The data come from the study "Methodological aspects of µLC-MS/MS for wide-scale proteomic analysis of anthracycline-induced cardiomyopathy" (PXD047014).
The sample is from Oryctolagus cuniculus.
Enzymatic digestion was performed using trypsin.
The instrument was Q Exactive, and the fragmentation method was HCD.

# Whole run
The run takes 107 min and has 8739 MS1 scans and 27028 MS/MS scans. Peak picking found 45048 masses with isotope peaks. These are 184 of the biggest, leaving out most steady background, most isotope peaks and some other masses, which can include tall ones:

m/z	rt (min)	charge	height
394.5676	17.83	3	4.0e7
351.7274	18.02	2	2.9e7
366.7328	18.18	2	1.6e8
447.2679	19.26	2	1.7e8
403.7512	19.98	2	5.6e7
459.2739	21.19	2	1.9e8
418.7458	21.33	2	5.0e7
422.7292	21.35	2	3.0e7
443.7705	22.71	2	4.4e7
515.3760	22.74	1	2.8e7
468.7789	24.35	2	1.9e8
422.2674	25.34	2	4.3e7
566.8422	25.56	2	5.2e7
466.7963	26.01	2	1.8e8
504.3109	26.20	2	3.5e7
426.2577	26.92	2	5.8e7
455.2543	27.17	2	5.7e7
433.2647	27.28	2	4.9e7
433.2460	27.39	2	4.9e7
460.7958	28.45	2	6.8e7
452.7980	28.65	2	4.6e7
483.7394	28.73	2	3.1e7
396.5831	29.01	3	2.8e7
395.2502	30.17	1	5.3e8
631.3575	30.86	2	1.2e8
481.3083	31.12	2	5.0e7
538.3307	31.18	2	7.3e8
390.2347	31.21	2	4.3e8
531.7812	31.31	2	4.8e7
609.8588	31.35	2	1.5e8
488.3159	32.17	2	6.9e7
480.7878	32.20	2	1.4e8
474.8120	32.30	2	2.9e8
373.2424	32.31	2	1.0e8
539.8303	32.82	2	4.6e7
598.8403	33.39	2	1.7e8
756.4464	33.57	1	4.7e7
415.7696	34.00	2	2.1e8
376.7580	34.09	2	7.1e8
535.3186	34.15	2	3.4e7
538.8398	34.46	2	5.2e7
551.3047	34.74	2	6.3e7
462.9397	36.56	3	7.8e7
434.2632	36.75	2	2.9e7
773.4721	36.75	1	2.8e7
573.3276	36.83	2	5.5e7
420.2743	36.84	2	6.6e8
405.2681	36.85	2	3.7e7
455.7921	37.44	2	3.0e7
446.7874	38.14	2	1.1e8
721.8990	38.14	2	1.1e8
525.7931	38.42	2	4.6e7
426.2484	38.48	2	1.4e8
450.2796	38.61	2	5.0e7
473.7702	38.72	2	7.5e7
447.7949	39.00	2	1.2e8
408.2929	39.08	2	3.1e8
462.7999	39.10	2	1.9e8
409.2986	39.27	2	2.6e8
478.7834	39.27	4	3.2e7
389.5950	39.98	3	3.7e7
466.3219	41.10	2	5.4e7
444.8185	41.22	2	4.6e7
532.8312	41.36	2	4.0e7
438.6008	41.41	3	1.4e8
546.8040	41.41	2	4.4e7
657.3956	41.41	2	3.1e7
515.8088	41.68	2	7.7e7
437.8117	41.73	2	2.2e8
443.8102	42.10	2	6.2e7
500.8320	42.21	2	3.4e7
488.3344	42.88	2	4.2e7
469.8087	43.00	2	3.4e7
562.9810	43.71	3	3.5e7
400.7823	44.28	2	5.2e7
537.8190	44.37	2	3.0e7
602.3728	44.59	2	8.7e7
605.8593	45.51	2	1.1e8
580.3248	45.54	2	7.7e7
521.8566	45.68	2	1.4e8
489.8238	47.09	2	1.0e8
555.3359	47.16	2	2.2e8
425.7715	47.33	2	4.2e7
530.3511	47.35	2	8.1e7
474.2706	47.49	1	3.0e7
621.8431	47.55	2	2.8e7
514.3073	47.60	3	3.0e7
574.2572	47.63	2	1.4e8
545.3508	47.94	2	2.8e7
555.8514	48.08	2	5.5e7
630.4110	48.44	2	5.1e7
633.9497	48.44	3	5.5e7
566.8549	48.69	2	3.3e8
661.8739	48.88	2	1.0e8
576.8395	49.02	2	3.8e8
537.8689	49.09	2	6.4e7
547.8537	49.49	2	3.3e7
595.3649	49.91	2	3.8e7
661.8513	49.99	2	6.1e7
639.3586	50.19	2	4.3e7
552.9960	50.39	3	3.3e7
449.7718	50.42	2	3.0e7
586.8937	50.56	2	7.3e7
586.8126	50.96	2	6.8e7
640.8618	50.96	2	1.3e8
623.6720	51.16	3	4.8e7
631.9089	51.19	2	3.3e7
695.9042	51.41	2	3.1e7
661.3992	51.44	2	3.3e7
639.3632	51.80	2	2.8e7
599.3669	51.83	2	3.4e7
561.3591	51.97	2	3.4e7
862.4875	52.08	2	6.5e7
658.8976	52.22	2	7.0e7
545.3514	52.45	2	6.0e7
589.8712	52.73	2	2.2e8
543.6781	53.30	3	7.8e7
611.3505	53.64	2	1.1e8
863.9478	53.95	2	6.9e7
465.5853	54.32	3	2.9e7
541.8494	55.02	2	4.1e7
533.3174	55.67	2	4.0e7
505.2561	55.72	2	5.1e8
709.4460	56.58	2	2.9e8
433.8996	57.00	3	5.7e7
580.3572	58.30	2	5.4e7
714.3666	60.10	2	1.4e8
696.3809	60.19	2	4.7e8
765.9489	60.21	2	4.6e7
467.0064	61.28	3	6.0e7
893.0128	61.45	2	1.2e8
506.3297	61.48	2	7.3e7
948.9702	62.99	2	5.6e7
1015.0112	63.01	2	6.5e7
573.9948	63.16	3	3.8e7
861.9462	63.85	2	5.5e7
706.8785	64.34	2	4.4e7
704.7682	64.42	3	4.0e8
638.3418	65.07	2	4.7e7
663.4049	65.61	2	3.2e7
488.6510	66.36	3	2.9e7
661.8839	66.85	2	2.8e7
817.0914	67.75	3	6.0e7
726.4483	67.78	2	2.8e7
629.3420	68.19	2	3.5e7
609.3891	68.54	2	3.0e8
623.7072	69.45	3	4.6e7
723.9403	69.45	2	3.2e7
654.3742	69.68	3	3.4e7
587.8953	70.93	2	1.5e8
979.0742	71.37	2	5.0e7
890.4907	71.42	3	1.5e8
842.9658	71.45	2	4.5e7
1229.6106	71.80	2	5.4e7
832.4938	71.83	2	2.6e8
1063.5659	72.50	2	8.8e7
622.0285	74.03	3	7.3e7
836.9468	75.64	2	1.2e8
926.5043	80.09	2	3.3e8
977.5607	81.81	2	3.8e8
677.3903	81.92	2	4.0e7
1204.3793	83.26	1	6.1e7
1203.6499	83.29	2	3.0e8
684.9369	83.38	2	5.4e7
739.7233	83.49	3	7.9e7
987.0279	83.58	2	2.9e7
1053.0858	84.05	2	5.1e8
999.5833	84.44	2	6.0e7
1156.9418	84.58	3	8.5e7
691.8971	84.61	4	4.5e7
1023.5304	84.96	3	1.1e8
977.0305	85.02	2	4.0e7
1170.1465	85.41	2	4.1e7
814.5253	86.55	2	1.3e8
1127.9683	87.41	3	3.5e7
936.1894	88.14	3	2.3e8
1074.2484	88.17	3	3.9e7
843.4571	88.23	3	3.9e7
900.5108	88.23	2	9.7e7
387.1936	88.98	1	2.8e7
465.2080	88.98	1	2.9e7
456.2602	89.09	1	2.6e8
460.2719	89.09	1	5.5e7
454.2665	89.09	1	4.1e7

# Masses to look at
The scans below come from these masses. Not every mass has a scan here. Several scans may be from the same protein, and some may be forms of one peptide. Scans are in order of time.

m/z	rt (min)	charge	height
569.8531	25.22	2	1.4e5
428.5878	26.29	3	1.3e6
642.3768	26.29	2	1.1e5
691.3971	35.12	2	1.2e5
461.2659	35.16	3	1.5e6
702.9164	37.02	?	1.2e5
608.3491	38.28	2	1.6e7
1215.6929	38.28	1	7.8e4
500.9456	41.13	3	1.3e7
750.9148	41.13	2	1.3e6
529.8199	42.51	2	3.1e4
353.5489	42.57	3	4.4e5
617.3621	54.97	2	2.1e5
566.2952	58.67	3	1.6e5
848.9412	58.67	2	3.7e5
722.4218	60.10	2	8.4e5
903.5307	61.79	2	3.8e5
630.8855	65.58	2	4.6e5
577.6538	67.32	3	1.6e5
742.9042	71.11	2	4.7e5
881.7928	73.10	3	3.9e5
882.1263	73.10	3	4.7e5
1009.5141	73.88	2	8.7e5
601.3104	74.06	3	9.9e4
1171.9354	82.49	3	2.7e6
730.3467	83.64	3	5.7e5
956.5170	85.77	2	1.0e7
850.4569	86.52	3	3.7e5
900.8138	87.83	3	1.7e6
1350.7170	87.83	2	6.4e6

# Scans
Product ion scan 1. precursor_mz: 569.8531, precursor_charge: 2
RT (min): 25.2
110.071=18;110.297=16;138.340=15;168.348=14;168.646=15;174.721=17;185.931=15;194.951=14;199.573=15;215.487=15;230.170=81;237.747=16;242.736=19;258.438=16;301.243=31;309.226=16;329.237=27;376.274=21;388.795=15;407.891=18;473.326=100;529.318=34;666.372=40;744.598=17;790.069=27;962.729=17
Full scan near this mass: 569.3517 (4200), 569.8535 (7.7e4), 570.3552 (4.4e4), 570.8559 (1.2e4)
Peaks accounted for: 376.274 (y1), 473.326 (y2), 666.372 (b6), 230.170 (tag ion)
Interpretation: [TMT6plex]-GAGGPPPK[TMT6plex]
Confidence in the match: less likely, 30%
Protein: Gastrokine-1 (GKN1, G1SYV8), if the peptide is right

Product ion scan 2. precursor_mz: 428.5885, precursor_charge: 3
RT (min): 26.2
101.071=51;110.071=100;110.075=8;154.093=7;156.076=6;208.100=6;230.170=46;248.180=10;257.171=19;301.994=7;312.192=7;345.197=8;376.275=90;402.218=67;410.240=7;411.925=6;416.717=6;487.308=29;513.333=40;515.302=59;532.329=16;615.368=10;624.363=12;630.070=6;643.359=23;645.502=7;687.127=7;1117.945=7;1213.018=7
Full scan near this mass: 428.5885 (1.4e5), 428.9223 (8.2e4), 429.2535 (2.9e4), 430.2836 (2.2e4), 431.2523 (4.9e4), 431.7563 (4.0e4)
Peaks accounted for: 376.275 (y1), 513.333 (y2), 257.171 (y2++), 345.197 (b1), 402.218 (b2), 515.302 (b3), 643.359 (b4), 624.363 (y3-NH3), 487.308 (a3), 615.368 (a4), 101.071 (imm. Q), 110.071 (imm. H), 230.170 (tag ion)
Interpretation: [TMT6plex]-DGLQQHK[TMT6plex]
Confidence in the match: almost certain, 99%
Protein: Complement C5 (C5, G1SPF9)

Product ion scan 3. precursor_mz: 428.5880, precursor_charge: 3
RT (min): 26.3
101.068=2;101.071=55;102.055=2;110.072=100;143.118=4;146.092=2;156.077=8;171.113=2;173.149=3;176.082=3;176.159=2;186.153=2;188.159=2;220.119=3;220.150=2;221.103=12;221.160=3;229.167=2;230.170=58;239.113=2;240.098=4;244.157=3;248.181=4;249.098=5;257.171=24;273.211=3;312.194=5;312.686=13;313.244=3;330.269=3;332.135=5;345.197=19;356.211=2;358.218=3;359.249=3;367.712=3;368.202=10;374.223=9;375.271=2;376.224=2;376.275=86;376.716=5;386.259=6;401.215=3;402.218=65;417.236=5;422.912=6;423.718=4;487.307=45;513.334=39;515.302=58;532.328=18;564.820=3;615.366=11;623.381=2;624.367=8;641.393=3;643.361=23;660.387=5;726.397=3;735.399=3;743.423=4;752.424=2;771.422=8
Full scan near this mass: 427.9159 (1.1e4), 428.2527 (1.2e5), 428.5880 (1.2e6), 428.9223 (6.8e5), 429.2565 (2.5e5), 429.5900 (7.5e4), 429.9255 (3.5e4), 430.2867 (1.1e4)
The same precursor as scan 2 and at about the same time. Shared peaks include scan 2's b1, b2, b3, b4, y1, y2 and y2++.
Peaks accounted for: 376.275 (y1), 513.334 (y2), 257.171 (y2++), 641.393 (y3), 345.197 (b1), 402.218 (b2), 515.302 (b3), 643.361 (b4), 771.422 (b5), 359.249 (y1-NH3), 623.381 (y3-H2O), 624.367 (y3-NH3), 312.686 (y3-NH3++), 752.424 (y4-NH3), 376.716 (y4-NH3++), 374.223 (a2), 487.307 (a3), 615.366 (a4), 743.423 (a5), 422.912 (precursor-NH3+++), 143.118 (int GL-CO), 171.113 (int GL), 101.071 (imm. Q), 110.072 (imm. H), 230.170 (tag ion)
Interpretation: [TMT6plex]-DGLQQHK[TMT6plex]
Confidence in the match: almost certain, 99%
Protein: Complement C5 (C5, G1SPF9)

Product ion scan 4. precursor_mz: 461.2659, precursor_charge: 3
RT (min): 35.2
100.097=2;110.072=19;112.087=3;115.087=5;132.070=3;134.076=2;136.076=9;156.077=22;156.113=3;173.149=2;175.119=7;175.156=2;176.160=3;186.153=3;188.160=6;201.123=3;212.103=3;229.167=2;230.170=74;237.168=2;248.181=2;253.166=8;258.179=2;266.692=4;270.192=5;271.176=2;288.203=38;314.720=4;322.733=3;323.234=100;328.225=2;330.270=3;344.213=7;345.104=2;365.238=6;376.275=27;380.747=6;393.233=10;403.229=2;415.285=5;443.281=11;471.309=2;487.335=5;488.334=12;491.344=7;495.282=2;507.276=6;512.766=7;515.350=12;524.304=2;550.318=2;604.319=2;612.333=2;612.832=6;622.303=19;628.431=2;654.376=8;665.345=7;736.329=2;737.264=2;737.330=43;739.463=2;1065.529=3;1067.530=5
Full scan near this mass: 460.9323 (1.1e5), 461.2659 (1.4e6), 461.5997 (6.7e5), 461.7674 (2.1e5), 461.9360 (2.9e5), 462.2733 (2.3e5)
Peaks accounted for: 376.275 (y1), 266.692 (y2++), 323.234 (y3++), 380.747 (y4++), 495.282 (y6++), 393.233 (b1), 507.276 (b2), 622.303 (b3), 737.330 (b4), 515.350 (y2-NH3), 258.179 (y2-NH3++), 628.431 (y3-NH3), 314.720 (y3-NH3++), 365.238 (a1), 270.192 (int IR), 345.104 (int NDD), 112.087 (imm. R-NH3), 136.076 (imm. Y), 230.170 (tag ion)
Interpretation: [TMT6plex]-YNDDIRK[TMT6plex]
Confidence in the match: almost certain, 99%
Protein: Mitochondrial fission 1 protein (FIS1, G1TM35)

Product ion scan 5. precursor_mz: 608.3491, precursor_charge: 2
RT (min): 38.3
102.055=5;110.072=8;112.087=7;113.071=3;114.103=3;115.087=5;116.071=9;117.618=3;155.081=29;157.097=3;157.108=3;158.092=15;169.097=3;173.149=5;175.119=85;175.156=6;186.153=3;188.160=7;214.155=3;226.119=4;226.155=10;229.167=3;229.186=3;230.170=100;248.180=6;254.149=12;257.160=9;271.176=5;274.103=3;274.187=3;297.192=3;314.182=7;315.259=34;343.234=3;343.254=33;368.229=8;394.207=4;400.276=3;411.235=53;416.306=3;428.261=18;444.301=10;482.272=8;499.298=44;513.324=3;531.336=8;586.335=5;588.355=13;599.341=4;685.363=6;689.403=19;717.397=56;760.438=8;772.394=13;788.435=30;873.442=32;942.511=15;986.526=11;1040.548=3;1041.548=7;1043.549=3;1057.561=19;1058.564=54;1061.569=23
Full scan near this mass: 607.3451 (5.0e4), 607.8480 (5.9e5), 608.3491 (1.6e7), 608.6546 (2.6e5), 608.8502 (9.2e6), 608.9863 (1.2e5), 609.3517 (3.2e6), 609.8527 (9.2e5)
Peaks accounted for: 175.119 (y1), 274.187 (y2), 428.261 (y4), 499.298 (y5), 685.363 (y7), 772.394 (y8), 873.442 (y9), 343.254 (b1), 444.301 (b2), 531.336 (b3), 588.355 (b4), 717.397 (b5), 788.435 (b6), 942.511 (b8), 157.108 (y1-H2O), 158.092 (y1-NH3), 257.160 (y2-NH3), 314.182 (y3-NH3), 411.235 (y4-NH3), 482.272 (y5-NH3), 513.324 (b3-H2O), 315.259 (a1), 416.306 (a2), 689.403 (a5), 760.438 (a6), 599.341 (precursor-H2O++), 155.081 (int PG), 157.097 (int GV), 169.097 (int AP), 226.119 (int APG), 254.149 (int PGV), 274.103 (int SGE), 102.055 (imm. E), 112.087 (imm. R-NH3), 230.170 (tag ion)
Interpretation: [TMT6plex]-LTSGEAPGVR
Confidence in the match: almost certain, 99%
Protein: Titin (A0A5F9CAU8)

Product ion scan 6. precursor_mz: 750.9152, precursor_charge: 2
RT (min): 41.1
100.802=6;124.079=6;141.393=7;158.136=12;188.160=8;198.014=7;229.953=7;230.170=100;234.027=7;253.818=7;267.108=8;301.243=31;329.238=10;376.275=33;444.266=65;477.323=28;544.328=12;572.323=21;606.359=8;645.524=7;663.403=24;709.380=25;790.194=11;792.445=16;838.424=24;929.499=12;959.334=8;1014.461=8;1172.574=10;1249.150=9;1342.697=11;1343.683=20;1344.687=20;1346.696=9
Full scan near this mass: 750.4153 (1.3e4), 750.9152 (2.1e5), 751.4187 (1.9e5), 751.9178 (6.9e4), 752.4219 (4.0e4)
Peaks accounted for: 376.275 (y1), 477.323 (y2), 663.403 (y3), 792.445 (y4), 929.499 (y5), 329.238 (b1), 444.266 (b2), 572.323 (b3), 709.380 (b4), 838.424 (b5), 301.243 (a1), 544.328 (a3), 267.108 (int HE), 230.170 (tag ion)
Interpretation: [TMT6plex]-VDQHEWTK[TMT6plex]
Confidence in the match: almost certain, 99%
Protein: Titin (A0A5F9CAU8)

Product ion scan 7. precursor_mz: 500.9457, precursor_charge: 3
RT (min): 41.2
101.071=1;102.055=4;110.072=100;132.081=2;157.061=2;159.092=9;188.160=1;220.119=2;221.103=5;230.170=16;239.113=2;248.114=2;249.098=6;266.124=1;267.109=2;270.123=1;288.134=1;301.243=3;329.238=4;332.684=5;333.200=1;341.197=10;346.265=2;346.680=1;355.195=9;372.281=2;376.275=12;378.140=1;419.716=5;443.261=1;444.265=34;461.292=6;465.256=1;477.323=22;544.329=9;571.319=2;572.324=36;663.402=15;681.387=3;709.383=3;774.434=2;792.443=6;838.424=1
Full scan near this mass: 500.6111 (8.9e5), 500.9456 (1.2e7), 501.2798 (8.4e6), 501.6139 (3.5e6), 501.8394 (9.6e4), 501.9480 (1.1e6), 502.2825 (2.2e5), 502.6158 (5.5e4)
The same neutral mass as scan 6, at another charge and at about the same time. Recurring here: that scan's b2, b3, b4, b5, y1, y2, y3 and y4.
Peaks accounted for: 376.275 (y1), 477.323 (y2), 663.402 (y3), 792.443 (y4), 465.256 (y5++), 329.238 (b1), 444.265 (b2), 572.324 (b3), 709.383 (b4), 355.195 (b4++), 838.424 (b5), 419.716 (b5++), 774.434 (y4-H2O), 346.680 (b4-NH3++), 301.243 (a1), 544.329 (a3), 681.387 (a4), 239.113 (int HE-CO), 249.098 (int HE-H2O), 266.124 (int QH), 267.109 (int HE), 270.123 (int WT-H2O), 288.134 (int WT), 101.071 (imm. Q), 102.055 (imm. E), 110.072 (imm. H), 159.092 (imm. W), 230.170 (tag ion)
Interpretation: [TMT6plex]-VDQHEWTK[TMT6plex]
Confidence in the match: almost certain, 99%
Protein: Titin (A0A5F9CAU8)

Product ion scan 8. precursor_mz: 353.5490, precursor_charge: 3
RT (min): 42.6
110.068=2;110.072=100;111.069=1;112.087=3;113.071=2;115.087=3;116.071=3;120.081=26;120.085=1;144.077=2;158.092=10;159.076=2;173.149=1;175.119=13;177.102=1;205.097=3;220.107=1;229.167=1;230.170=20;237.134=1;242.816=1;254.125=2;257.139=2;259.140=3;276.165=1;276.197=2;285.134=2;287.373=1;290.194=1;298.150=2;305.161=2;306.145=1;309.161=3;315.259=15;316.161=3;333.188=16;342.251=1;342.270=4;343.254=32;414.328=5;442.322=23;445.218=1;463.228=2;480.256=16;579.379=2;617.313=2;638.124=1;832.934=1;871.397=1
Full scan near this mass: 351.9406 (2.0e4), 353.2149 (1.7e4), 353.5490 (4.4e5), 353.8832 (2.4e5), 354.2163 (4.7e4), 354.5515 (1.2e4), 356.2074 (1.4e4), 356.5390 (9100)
Peaks accounted for: 175.119 (y1), 276.165 (y2), 333.188 (y3), 480.256 (y4), 617.313 (y5), 309.161 (y5++), 343.254 (b1), 442.322 (b2), 579.379 (b3), 290.194 (b3++), 158.092 (y1-NH3), 259.140 (y2-NH3), 316.161 (y3-NH3), 463.228 (y4-NH3), 315.259 (a1), 414.328 (a2), 159.076 (int GT), 177.102 (int FG-CO), 205.097 (int FG), 237.134 (int VH), 257.139 (int HF-CO), 285.134 (int HF), 306.145 (int FGT), 110.072 (imm. H), 112.087 (imm. R-NH3), 120.081 (imm. F), 230.170 (tag ion)
Interpretation: [TMT6plex]-IVHFGTR
Confidence in the match: almost certain, 99%
Protein: Complement C5 (C5, G1SPF9)

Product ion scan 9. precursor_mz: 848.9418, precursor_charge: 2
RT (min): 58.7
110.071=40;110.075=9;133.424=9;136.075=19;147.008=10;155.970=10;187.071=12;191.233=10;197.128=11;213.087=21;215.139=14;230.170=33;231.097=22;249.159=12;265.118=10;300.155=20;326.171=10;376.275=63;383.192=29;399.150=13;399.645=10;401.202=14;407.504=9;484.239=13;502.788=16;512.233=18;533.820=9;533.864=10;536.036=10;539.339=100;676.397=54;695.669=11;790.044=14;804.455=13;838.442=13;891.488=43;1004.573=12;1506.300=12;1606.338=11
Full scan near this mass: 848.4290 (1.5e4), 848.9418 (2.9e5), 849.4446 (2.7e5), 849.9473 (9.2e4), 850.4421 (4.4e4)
Peaks accounted for: 376.275 (y1), 539.339 (y2), 676.397 (y3), 804.455 (y4), 891.488 (y5), 1004.573 (y6), 502.788 (y6++), 187.071 (b2), 300.155 (b3), 401.202 (b4), 383.192 (b4-H2O), 512.233 (b5-H2O), 197.128 (int LT-H2O), 213.087 (int TE-H2O), 215.139 (int LT), 231.097 (int TE), 110.071 (imm. H), 136.075 (imm. Y), 230.170 (tag ion)
Interpretation: ADLTEYLSQHYK[TMT6plex]
Confidence in the match: almost certain, 99%
Protein: Cytochrome b-c1 complex subunit 1, mitochondrial (UQCRC1, G1SGP1)

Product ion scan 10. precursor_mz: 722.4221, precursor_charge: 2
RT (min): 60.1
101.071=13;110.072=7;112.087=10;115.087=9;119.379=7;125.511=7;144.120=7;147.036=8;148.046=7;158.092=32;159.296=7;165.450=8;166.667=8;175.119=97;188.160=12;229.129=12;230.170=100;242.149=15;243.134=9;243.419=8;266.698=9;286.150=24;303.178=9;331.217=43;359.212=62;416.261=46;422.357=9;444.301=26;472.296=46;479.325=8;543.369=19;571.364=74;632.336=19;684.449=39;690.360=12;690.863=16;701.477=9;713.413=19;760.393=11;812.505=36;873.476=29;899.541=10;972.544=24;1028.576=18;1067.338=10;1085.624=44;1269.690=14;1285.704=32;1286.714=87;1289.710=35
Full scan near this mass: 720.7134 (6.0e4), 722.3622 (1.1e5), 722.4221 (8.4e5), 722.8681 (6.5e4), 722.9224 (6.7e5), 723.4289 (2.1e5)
Peaks accounted for: 175.119 (y1), 303.178 (y3), 416.261 (y4), 632.336 (y6), 760.393 (y7), 873.476 (y8), 972.544 (y9), 1085.624 (y10), 359.212 (b1), 472.296 (b2), 571.364 (b3), 684.449 (b4), 812.505 (b5), 899.541 (b6), 1028.576 (b7), 158.092 (y1-NH3), 229.129 (y2-NH3), 286.150 (y3-NH3), 331.217 (a1), 444.301 (a2), 543.369 (a3), 713.413 (precursor-H2O++), 242.149 (int LQ), 243.134 (int EL), 101.071 (imm. Q), 112.087 (imm. R-NH3), 230.170 (tag ion)
Interpretation: [TMT6plex]-ELVLQSELGAR
Confidence in the match: almost certain, 99%
Protein: leucine--tRNA ligase (LARS2, A0A5F9C8U6)

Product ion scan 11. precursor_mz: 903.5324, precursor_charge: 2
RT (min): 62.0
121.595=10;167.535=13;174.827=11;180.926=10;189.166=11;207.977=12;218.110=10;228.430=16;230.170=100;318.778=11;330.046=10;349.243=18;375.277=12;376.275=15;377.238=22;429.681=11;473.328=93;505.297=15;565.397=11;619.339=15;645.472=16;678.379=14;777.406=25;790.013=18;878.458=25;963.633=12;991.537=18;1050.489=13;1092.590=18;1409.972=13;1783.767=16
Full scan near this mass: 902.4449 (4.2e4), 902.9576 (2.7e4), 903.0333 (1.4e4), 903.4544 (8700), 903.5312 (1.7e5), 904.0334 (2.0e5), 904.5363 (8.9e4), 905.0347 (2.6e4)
Peaks accounted for: 376.275 (y1), 473.328 (y2), 377.238 (b1), 505.297 (b2), 619.339 (b3), 777.406 (b5), 878.458 (b6), 991.537 (b7), 1092.590 (b8), 349.243 (a1), 230.170 (tag ion)
Interpretation: [TMT6plex]-FQNSATLTIQPK[TMT6plex]
Confidence in the match: almost certain, 99%
Protein: Complement C5 (C5, G1SPF9)

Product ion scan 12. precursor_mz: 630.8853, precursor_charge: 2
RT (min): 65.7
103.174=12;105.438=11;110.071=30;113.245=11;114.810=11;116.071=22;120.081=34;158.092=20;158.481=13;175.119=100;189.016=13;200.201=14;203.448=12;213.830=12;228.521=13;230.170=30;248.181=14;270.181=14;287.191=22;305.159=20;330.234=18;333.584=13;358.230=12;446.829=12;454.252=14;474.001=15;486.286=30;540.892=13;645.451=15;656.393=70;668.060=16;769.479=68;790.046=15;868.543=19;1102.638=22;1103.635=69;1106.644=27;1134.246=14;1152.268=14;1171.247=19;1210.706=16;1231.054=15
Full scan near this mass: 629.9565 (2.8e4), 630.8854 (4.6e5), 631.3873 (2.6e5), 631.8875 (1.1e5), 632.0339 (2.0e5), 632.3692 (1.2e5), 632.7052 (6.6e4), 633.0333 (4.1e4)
Peaks accounted for: 175.119 (y1), 287.191 (b1), 358.230 (b2), 486.286 (b3), 656.393 (b5), 769.479 (b6), 868.543 (b7), 158.092 (y1-NH3), 305.159 (y2-NH3), 330.234 (a2), 270.181 (int GLV), 120.081 (imm. F), 230.170 (tag ion)
Interpretation: [TMT6plex]-GAQLGLVAFR
Confidence in the match: almost certain, 99%
Protein: Mitochondrial chaperone BCS1 (BCS1L, G1SGL4)

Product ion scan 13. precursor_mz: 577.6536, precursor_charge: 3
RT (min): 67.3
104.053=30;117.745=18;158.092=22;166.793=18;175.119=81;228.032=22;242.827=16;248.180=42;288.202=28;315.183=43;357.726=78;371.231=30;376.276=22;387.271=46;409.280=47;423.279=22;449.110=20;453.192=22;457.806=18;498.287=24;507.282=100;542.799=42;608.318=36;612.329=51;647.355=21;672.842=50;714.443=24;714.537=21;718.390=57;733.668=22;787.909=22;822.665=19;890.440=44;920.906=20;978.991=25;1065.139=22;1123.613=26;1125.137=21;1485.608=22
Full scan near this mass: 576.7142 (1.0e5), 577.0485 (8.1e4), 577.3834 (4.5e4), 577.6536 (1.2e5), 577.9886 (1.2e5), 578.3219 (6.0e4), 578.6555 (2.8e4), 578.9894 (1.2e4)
Peaks accounted for: 175.119 (y1), 288.202 (y2), 387.271 (y3), 647.355 (y5), 718.390 (y6), 890.440 (y8), 315.183 (b3++), 507.282 (b7++), 542.799 (b8++), 608.318 (b9++), 672.842 (b10++), 158.092 (y1-NH3), 498.287 (b2-NH3), 612.329 (b3-NH3), 104.053 (imm. M)
Interpretation: [TMT6plex]-RENIVGDAMEVLR
Confidence in the match: almost certain, 99%
Protein: HECT-type E3 ubiquitin transferase (HERC4, A0A5F9DLL4)

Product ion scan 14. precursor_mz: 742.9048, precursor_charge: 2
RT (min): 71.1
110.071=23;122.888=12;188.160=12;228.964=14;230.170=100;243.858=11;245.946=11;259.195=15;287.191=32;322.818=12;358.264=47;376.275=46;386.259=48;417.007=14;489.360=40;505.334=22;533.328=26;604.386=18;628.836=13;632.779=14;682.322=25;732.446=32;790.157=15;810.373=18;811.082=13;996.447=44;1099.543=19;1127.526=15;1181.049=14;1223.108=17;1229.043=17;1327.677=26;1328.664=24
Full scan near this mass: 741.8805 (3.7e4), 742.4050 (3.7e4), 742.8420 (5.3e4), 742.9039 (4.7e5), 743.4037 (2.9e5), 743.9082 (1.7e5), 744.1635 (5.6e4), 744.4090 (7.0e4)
Peaks accounted for: 376.275 (y1), 489.360 (y2), 604.386 (y3), 732.446 (y5), 1099.543 (y8), 287.191 (b1), 386.259 (b2), 533.328 (b3), 682.322 (b4), 996.447 (b8), 259.195 (a1), 358.264 (a2), 505.334 (a3), 230.170 (tag ion)
Interpretation: [TMT6plex]-GVFC[Methylthio]AGADLK[TMT6plex]
Confidence in the match: almost certain, 99%
Protein: Enoyl-CoA hydratase domain containing 2 (ECHDC2, G1TCC2)

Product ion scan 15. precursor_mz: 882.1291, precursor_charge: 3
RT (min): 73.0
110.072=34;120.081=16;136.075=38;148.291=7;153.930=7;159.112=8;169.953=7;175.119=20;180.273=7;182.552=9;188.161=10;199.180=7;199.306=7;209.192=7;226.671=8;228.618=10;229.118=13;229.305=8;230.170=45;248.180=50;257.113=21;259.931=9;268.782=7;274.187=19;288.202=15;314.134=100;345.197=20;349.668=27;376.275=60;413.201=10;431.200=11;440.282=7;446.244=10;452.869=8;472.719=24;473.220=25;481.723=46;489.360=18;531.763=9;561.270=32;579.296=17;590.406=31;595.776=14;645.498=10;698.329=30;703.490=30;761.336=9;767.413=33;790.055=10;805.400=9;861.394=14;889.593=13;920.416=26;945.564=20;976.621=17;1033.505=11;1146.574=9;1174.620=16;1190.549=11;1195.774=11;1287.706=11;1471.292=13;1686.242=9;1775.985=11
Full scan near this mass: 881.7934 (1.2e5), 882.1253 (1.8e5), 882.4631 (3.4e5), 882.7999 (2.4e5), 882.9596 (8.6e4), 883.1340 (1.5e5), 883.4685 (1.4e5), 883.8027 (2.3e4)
Peaks accounted for: 376.275 (y1), 489.360 (y2), 590.406 (y3), 703.490 (y4), 889.593 (y6), 976.621 (y7), 446.244 (b2), 561.270 (b3), 698.329 (b4), 349.668 (b4++), 861.394 (b5), 431.200 (b5++), 481.723 (b6++), 1190.549 (b8), 595.776 (b8++), 472.719 (b6-H2O++), 229.118 (int VE), 110.072 (imm. H), 120.081 (imm. F), 136.075 (imm. Y), 230.170 (tag ion), 473.220 (b6-H2O++ iso1)
Interpretation: [TMT6plex]-TDDHYTVETDNFSSVLTIK[TMT6plex] via the M+1 peak
Confidence in the match: highly likely, 90%
Also possible: [TMT6plex]-TDDHYTVETDN[Deamidated]FSSVLTIK[TMT6plex] [less likely, 5%]
Protein: Titin (A0A5F9CAU8)

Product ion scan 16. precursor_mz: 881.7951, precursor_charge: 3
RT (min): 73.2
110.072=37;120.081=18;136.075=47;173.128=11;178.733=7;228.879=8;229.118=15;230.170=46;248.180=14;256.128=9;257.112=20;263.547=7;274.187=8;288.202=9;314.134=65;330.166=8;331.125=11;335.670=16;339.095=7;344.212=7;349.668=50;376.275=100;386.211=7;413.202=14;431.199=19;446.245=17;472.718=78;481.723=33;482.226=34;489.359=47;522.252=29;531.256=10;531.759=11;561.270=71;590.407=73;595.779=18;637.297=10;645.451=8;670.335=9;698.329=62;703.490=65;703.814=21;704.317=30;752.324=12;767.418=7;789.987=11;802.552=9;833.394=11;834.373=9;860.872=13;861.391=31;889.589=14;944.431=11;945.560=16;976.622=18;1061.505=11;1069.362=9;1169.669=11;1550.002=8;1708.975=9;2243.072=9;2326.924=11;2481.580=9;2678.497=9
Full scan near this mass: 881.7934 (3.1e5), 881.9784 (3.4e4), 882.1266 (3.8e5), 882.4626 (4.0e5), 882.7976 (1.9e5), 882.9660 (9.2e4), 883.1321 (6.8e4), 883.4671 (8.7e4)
Peaks accounted for: 376.275 (y1), 489.359 (y2), 590.407 (y3), 703.490 (y4), 802.552 (y5), 889.589 (y6), 976.622 (y7), 446.245 (b2), 561.270 (b3), 698.329 (b4), 349.668 (b4++), 861.391 (b5), 431.199 (b5++), 481.723 (b6++), 1061.505 (b7), 531.256 (b7++), 595.779 (b8++), 703.814 (b10++), 834.373 (b12++), 944.431 (b6-H2O), 472.718 (b6-H2O++), 522.252 (b7-H2O++), 637.297 (b9-H2O++), 752.324 (b11-NH3++), 670.335 (a4), 833.394 (a5), 229.118 (int VE), 330.166 (int TVE), 331.125 (int TDN), 110.072 (imm. H), 120.081 (imm. F), 136.075 (imm. Y), 230.170 (tag ion), 482.226 (b6++ iso1), 531.759 (b7++ iso1), 704.317 (b10++ iso1)
Interpretation: [TMT6plex]-TDDHYTVETDNFSSVLTIK[TMT6plex]
Confidence in the match: almost certain, 99%
Protein: Titin (A0A5F9CAU8)

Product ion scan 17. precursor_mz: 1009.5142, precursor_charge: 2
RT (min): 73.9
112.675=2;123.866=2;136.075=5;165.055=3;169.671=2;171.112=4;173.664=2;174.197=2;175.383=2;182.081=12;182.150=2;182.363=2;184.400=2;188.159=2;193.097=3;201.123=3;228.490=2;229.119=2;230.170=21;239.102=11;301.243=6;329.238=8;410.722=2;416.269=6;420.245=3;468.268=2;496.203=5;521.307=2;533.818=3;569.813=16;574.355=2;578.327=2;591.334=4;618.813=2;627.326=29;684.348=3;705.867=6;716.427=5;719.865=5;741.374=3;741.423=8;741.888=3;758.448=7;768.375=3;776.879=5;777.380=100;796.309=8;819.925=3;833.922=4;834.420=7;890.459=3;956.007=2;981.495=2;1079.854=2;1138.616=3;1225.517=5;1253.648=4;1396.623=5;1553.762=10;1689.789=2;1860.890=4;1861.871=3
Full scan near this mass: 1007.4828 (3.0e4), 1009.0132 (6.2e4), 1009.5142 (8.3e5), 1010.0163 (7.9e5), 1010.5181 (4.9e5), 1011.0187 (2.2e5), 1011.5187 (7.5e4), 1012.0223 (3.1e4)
Peaks accounted for: 182.081 (y1), 239.102 (y2), 1689.789 (y16), 329.238 (b1), 416.269 (b2), 758.448 (b4), 1138.616 (b8), 569.813 (b8++), 1253.648 (b9), 627.326 (b9++), 684.348 (b11++), 719.865 (b12++), 1553.762 (b13), 777.380 (b13++), 833.922 (b14++), 890.459 (b15++), 741.423 (b4-NH3), 618.813 (b9-NH3++), 768.375 (b13-H2O++), 301.243 (a1), 574.355 (a3), 171.112 (int LG), 201.123 (int DI-CO), 229.119 (int DI), 496.203 (int PPADD), 136.075 (imm. Y), 230.170 (tag ion), 834.420 (b14++ iso1)
Interpretation: [TMT6plex]-VSWRPPADDGGADILGY
Confidence in the match: almost certain, 99%
Protein: Titin (A0A5F9CAU8)

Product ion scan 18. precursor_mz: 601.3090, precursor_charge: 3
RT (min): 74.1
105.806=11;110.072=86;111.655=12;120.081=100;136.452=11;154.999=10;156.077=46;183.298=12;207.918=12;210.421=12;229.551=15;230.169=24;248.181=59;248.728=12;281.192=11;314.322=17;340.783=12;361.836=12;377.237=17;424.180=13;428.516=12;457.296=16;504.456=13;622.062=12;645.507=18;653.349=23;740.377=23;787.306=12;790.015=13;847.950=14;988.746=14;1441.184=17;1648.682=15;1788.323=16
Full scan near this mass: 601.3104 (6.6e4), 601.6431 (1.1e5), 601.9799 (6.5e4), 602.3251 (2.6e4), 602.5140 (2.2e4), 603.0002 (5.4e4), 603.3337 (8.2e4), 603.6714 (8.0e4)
Peaks accounted for: no assignments
Interpretation: unknown

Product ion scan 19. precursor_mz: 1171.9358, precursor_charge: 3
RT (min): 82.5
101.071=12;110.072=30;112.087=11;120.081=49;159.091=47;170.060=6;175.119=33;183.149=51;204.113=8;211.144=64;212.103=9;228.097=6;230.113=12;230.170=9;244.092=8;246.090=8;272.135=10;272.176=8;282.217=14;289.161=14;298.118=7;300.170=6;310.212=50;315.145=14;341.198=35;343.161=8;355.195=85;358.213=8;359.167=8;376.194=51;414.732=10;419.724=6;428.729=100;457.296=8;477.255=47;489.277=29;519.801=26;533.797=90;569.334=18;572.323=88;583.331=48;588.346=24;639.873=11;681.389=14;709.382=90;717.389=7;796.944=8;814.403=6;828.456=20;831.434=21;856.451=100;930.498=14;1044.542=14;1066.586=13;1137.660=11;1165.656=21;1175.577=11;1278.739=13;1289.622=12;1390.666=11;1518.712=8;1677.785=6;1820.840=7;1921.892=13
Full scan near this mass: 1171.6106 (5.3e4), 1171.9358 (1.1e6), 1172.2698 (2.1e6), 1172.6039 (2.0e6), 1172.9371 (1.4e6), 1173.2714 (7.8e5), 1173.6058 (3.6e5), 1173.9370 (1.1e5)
Peaks accounted for: 175.119 (y1), 289.161 (y2), 376.194 (y3), 489.277 (y4), 588.346 (y5), 717.389 (y6), 831.434 (y7), 930.498 (y8), 1044.542 (y9), 1175.577 (y10), 1289.622 (y11), 1390.666 (y12), 1820.840 (y17), 1921.892 (y18), 457.296 (b2), 572.323 (b3), 709.382 (b4), 355.195 (b4++), 856.451 (b5), 428.729 (b5++), 477.255 (b6++), 1066.586 (b7), 533.797 (b7++), 1165.656 (b8), 583.331 (b8++), 1278.739 (b9), 639.873 (b9++), 796.944 (b11++), 272.135 (y2-NH3), 359.167 (y3-NH3), 814.403 (y7-NH3), 419.724 (b5-H2O++), 681.389 (a4), 828.456 (a5), 1137.660 (a8), 183.149 (int PL-CO), 211.144 (int PL), 212.103 (int QT-H2O), 230.113 (int QT), 244.092 (int NE), 246.090 (int NM), 272.176 (int IW-CO), 300.170 (int IW), 310.212 (int PLV), 315.145 (int WQ), 343.161 (int VNE), 358.213 (int FPL), 101.071 (imm. Q), 110.072 (imm. H), 112.087 (imm. R-NH3), 120.081 (imm. F), 159.091 (imm. W), 230.170 (tag ion)
Interpretation: [TMT6plex]-LNDHFPLVIWQTGSGTQTNMNVNEVISNR
Confidence in the match: almost certain, 99%
Protein: Fumarate hydratase, mitochondrial (FH, G1TUE0)

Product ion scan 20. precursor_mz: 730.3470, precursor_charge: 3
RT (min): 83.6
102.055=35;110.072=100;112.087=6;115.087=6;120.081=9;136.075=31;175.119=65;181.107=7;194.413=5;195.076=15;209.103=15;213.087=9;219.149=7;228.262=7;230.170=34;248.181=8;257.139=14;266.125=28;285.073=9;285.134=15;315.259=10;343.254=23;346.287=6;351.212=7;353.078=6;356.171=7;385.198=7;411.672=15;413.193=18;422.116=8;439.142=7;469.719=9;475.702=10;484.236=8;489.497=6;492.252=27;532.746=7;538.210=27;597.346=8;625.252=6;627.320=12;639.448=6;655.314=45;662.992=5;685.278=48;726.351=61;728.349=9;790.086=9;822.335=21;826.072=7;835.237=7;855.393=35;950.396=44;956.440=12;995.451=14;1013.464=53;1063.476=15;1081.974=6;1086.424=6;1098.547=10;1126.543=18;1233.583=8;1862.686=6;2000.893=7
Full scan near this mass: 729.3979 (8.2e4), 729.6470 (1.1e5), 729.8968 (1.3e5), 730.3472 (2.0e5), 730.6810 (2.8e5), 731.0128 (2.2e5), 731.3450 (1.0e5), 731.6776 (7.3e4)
Peaks accounted for: 175.119 (y1), 439.142 (y3), 538.210 (y4), 685.278 (y5), 822.335 (y6), 411.672 (y6++), 950.396 (y8), 475.702 (y8++), 1063.476 (y9), 1233.583 (y11), 343.254 (b1), 492.252 (b2), 655.314 (b3), 726.351 (b4), 855.393 (b5), 956.440 (b6), 1013.464 (b7), 1126.543 (b8), 422.116 (y3-NH3), 995.451 (b7-H2O), 315.259 (a1), 627.320 (a3), 1098.547 (a8), 181.107 (int AH-CO), 209.103 (int AH), 257.139 (int HF-CO), 266.125 (int GAH), 285.134 (int HF), 356.171 (int AHF), 413.193 (int GAHF), 102.055 (imm. E), 110.072 (imm. H), 112.087 (imm. R-NH3), 120.081 (imm. F), 136.075 (imm. Y), 230.170 (tag ion)
Interpretation: [TMT6plex]-IC[Methylthio]YAETGLLGAHFVC[Methylthio]DR
Confidence in the match: almost certain, 99%
Protein: Cytochrome b-c1 complex subunit 1, mitochondrial (UQCRC1, G1SGP1)

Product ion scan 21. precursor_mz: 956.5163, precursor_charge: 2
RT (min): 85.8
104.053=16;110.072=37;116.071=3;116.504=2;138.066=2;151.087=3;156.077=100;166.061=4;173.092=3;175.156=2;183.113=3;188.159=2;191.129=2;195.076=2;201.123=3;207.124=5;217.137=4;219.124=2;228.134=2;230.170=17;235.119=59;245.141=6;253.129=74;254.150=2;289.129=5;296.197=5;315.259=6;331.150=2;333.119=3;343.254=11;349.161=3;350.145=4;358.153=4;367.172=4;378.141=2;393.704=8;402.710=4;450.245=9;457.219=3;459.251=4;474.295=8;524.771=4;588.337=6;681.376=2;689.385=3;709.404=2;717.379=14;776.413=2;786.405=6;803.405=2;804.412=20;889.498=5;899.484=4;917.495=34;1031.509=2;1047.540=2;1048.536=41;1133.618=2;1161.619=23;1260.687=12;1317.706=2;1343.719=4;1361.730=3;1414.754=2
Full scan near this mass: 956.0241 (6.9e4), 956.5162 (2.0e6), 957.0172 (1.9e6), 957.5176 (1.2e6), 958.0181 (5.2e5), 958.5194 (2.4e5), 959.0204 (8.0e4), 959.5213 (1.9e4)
Peaks accounted for: 156.077 (y1), 253.129 (y2), 367.172 (y3), 343.254 (b1), 474.295 (b2), 588.337 (b3), 717.379 (b4), 804.412 (b5), 917.495 (b6), 1048.536 (b7), 1161.619 (b8), 1260.687 (b9), 1361.730 (b10), 138.066 (y1-H2O), 235.119 (y2-H2O), 349.161 (y3-H2O), 350.145 (y3-NH3), 786.405 (b5-H2O), 899.484 (b6-H2O), 1031.509 (b7-NH3), 1343.719 (b10-H2O), 1414.754 (b11-H2O), 315.259 (a1), 689.385 (a4), 776.413 (a5), 889.498 (a6), 1133.618 (a8), 173.092 (int TA), 183.113 (int SL-H2O), 201.123 (int SL), 228.134 (int LN), 104.053 (imm. M), 110.072 (imm. H), 230.170 (tag ion)
Interpretation: [TMT6plex]-LMNESLMLVTALNPH
Confidence in the match: almost certain, 99%
Protein: Fumarate hydratase, mitochondrial (FH, G1TUE0)

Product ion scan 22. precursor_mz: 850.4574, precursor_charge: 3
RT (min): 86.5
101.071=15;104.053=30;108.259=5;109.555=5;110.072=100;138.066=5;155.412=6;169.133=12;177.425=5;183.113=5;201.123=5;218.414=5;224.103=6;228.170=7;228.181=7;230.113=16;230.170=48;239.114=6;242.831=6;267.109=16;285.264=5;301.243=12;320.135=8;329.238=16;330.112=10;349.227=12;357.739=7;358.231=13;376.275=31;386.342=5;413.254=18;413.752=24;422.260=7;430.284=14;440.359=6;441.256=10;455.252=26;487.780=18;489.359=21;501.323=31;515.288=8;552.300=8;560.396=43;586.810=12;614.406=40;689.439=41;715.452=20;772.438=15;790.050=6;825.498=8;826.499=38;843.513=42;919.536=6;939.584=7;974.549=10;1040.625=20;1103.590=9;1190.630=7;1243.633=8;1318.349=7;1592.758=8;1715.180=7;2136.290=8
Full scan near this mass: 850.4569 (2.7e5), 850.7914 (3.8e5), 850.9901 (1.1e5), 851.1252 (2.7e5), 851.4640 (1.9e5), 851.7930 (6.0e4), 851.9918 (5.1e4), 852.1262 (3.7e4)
Peaks accounted for: 376.275 (y1), 489.359 (y2), 560.396 (y3), 689.439 (y4), 826.499 (y5), 413.752 (y5++), 939.584 (y6), 1040.625 (y7), 329.238 (b1), 430.284 (b2), 501.323 (b3), 614.406 (b4), 715.452 (b5), 843.513 (b6), 974.549 (b7), 1103.590 (b8), 1190.630 (b9), 825.498 (b6-H2O), 1592.758 (b13-H2O), 301.243 (a1), 183.113 (int VT-H2O), 201.123 (int VT), 230.113 (int TQ), 239.114 (int HE-CO), 267.109 (int HE), 101.071 (imm. Q), 104.053 (imm. M), 110.072 (imm. H), 230.170 (tag ion)
Interpretation: [TMT6plex]-VTALTQMESAC[Methylthio]VTIHEALK[TMT6plex]
Confidence in the match: almost certain, 99%
Protein: Transmembrane p24 trafficking protein 3 (TMED3, G1TMR3)

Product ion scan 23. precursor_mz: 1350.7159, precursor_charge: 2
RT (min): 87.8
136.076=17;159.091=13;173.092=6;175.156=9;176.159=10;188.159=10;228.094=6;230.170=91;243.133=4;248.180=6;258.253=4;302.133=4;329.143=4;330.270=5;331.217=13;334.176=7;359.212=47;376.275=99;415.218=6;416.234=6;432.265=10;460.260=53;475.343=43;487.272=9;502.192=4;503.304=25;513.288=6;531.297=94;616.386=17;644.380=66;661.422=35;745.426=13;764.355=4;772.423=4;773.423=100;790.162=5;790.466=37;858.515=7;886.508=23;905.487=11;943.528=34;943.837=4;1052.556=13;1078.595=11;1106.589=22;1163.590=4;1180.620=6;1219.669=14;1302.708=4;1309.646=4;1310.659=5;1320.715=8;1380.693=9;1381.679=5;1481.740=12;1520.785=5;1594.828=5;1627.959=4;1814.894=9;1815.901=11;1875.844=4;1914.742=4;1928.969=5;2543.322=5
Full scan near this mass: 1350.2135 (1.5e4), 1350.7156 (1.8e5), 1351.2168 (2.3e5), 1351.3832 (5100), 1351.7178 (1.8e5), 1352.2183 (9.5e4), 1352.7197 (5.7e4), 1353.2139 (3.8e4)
Peaks accounted for: 376.275 (y1), 475.343 (y2), 661.422 (y3), 790.466 (y4), 905.487 (y5), 1052.556 (y6), 1180.620 (y7), 1380.693 (y9), 1481.740 (y10), 1594.828 (y11), 359.212 (b1), 460.260 (b2), 531.297 (b3), 644.380 (b4), 773.423 (b5), 886.508 (b6), 943.528 (b7), 1106.589 (b8), 1219.669 (b9), 1320.715 (b10), 1163.590 (y7-NH3), 513.288 (b3-H2O), 1302.708 (b10-H2O), 331.217 (a1), 432.265 (a2), 503.304 (a3), 616.386 (a4), 745.426 (a5), 858.515 (a6), 1078.595 (a8), 173.092 (int TA), 243.133 (int IE), 302.133 (int TAE), 329.143 (int AEQ), 334.176 (int LGY), 415.218 (int TAIE), 136.076 (imm. Y), 159.091 (imm. W), 230.170 (tag ion)
Interpretation: [TMT6plex]-ETAIELGYLTAEQFDEWVK[TMT6plex]
Confidence in the match: almost certain, 99%
Protein: Fumarate hydratase, mitochondrial (FH, G1TUE0)

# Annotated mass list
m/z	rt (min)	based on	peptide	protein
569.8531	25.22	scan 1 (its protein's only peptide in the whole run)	[TMT6plex]-GAGGPPPK[TMT6plex] (only a guess)	GKN1, if the peptide is right (rests on one peptide)
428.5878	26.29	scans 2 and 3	[TMT6plex]-DGLQQHK[TMT6plex]	Complement C5 (G1SPF9)
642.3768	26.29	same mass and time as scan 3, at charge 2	[TMT6plex]-DGLQQHK[TMT6plex]	Complement C5 (G1SPF9)
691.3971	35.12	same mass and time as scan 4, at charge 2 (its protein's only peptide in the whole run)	[TMT6plex]-YNDDIRK[TMT6plex]	FIS1 (rests on one peptide)
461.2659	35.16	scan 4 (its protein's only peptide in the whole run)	[TMT6plex]-YNDDIRK[TMT6plex]	FIS1 (rests on one peptide)
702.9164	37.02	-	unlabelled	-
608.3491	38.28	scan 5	[TMT6plex]-LTSGEAPGVR	Titin (A0A5F9CAU8)
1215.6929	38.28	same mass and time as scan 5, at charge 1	[TMT6plex]-LTSGEAPGVR	Titin (A0A5F9CAU8)
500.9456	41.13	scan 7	[TMT6plex]-VDQHEWTK[TMT6plex]	Titin (A0A5F9CAU8)
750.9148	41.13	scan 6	[TMT6plex]-VDQHEWTK[TMT6plex]	Titin (A0A5F9CAU8)
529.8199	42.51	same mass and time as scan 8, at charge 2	[TMT6plex]-IVHFGTR	Complement C5 (G1SPF9)
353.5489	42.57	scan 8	[TMT6plex]-IVHFGTR	Complement C5 (G1SPF9)
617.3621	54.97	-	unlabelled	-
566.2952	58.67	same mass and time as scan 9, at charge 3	ADLTEYLSQHYK[TMT6plex]	UQCRC1
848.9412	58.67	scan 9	ADLTEYLSQHYK[TMT6plex]	UQCRC1
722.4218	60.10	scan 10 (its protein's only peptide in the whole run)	[TMT6plex]-ELVLQSELGAR	LARS2 (rests on one peptide)
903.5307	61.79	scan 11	[TMT6plex]-FQNSATLTIQPK[TMT6plex]	Complement C5 (G1SPF9)
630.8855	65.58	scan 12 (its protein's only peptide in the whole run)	[TMT6plex]-GAQLGLVAFR	BCS1L (rests on one peptide)
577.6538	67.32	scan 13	[TMT6plex]-RENIVGDAMEVLR	HERC4
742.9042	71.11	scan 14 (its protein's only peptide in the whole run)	[TMT6plex]-GVFC[Methylthio]AGADLK[TMT6plex]	ECHDC2 (rests on one peptide)
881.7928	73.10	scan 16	[TMT6plex]-TDDHYTVETDNFSSVLTIK[TMT6plex]	Titin (A0A5F9CAU8)
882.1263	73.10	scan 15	[TMT6plex]-TDDHYTVETDNFSSVLTIK[TMT6plex] via the M+1 peak	Titin (A0A5F9CAU8)
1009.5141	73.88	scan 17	[TMT6plex]-VSWRPPADDGGADILGY	Titin (A0A5F9CAU8)
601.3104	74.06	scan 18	unlabelled	-
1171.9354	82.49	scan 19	[TMT6plex]-LNDHFPLVIWQTGSGTQTNMNVNEVISNR	Fumarate hydratase, mitochondrial (G1TUE0)
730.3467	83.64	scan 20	[TMT6plex]-IC[Methylthio]YAETGLLGAHFVC[Methylthio]DR	UQCRC1
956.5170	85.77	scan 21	[TMT6plex]-LMNESLMLVTALNPH	Fumarate hydratase, mitochondrial (G1TUE0)
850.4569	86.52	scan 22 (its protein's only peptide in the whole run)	[TMT6plex]-VTALTQMESAC[Methylthio]VTIHEALK[TMT6plex]	TMED3 (rests on one peptide)
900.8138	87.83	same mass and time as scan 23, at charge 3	[TMT6plex]-ETAIELGYLTAEQFDEWVK[TMT6plex]	Fumarate hydratase, mitochondrial (G1TUE0)
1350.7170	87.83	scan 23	[TMT6plex]-ETAIELGYLTAEQFDEWVK[TMT6plex]	Fumarate hydratase, mitochondrial (G1TUE0)

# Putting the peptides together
- Scans 2, 3, 8 and 11: 3 peptides of Complement C5 (C5, G1SPF9). These scans cover residues 79-90, 509-515 and 1231-1237 of its 1678 residues.
- Scans 5, 6, 7, 15, 16 and 17: 4 peptides of Titin (A0A5F9CAU8). These scans cover residues 330-348, 1916-1923, 2089-2105 and 2369-2378 of its 2737 residues.
- Scans 9 and 20: 2 peptides of Cytochrome b-c1 complex subunit 1, mitochondrial (UQCRC1, G1SGP1). These scans cover residues 214-225 and 346-362 of its 480 residues.
- Scans 19, 21 and 23: 3 peptides of Fumarate hydratase, mitochondrial (FH, G1TUE0). These scans cover residues 130-158, 446-460 and 482-500 of its 508 residues.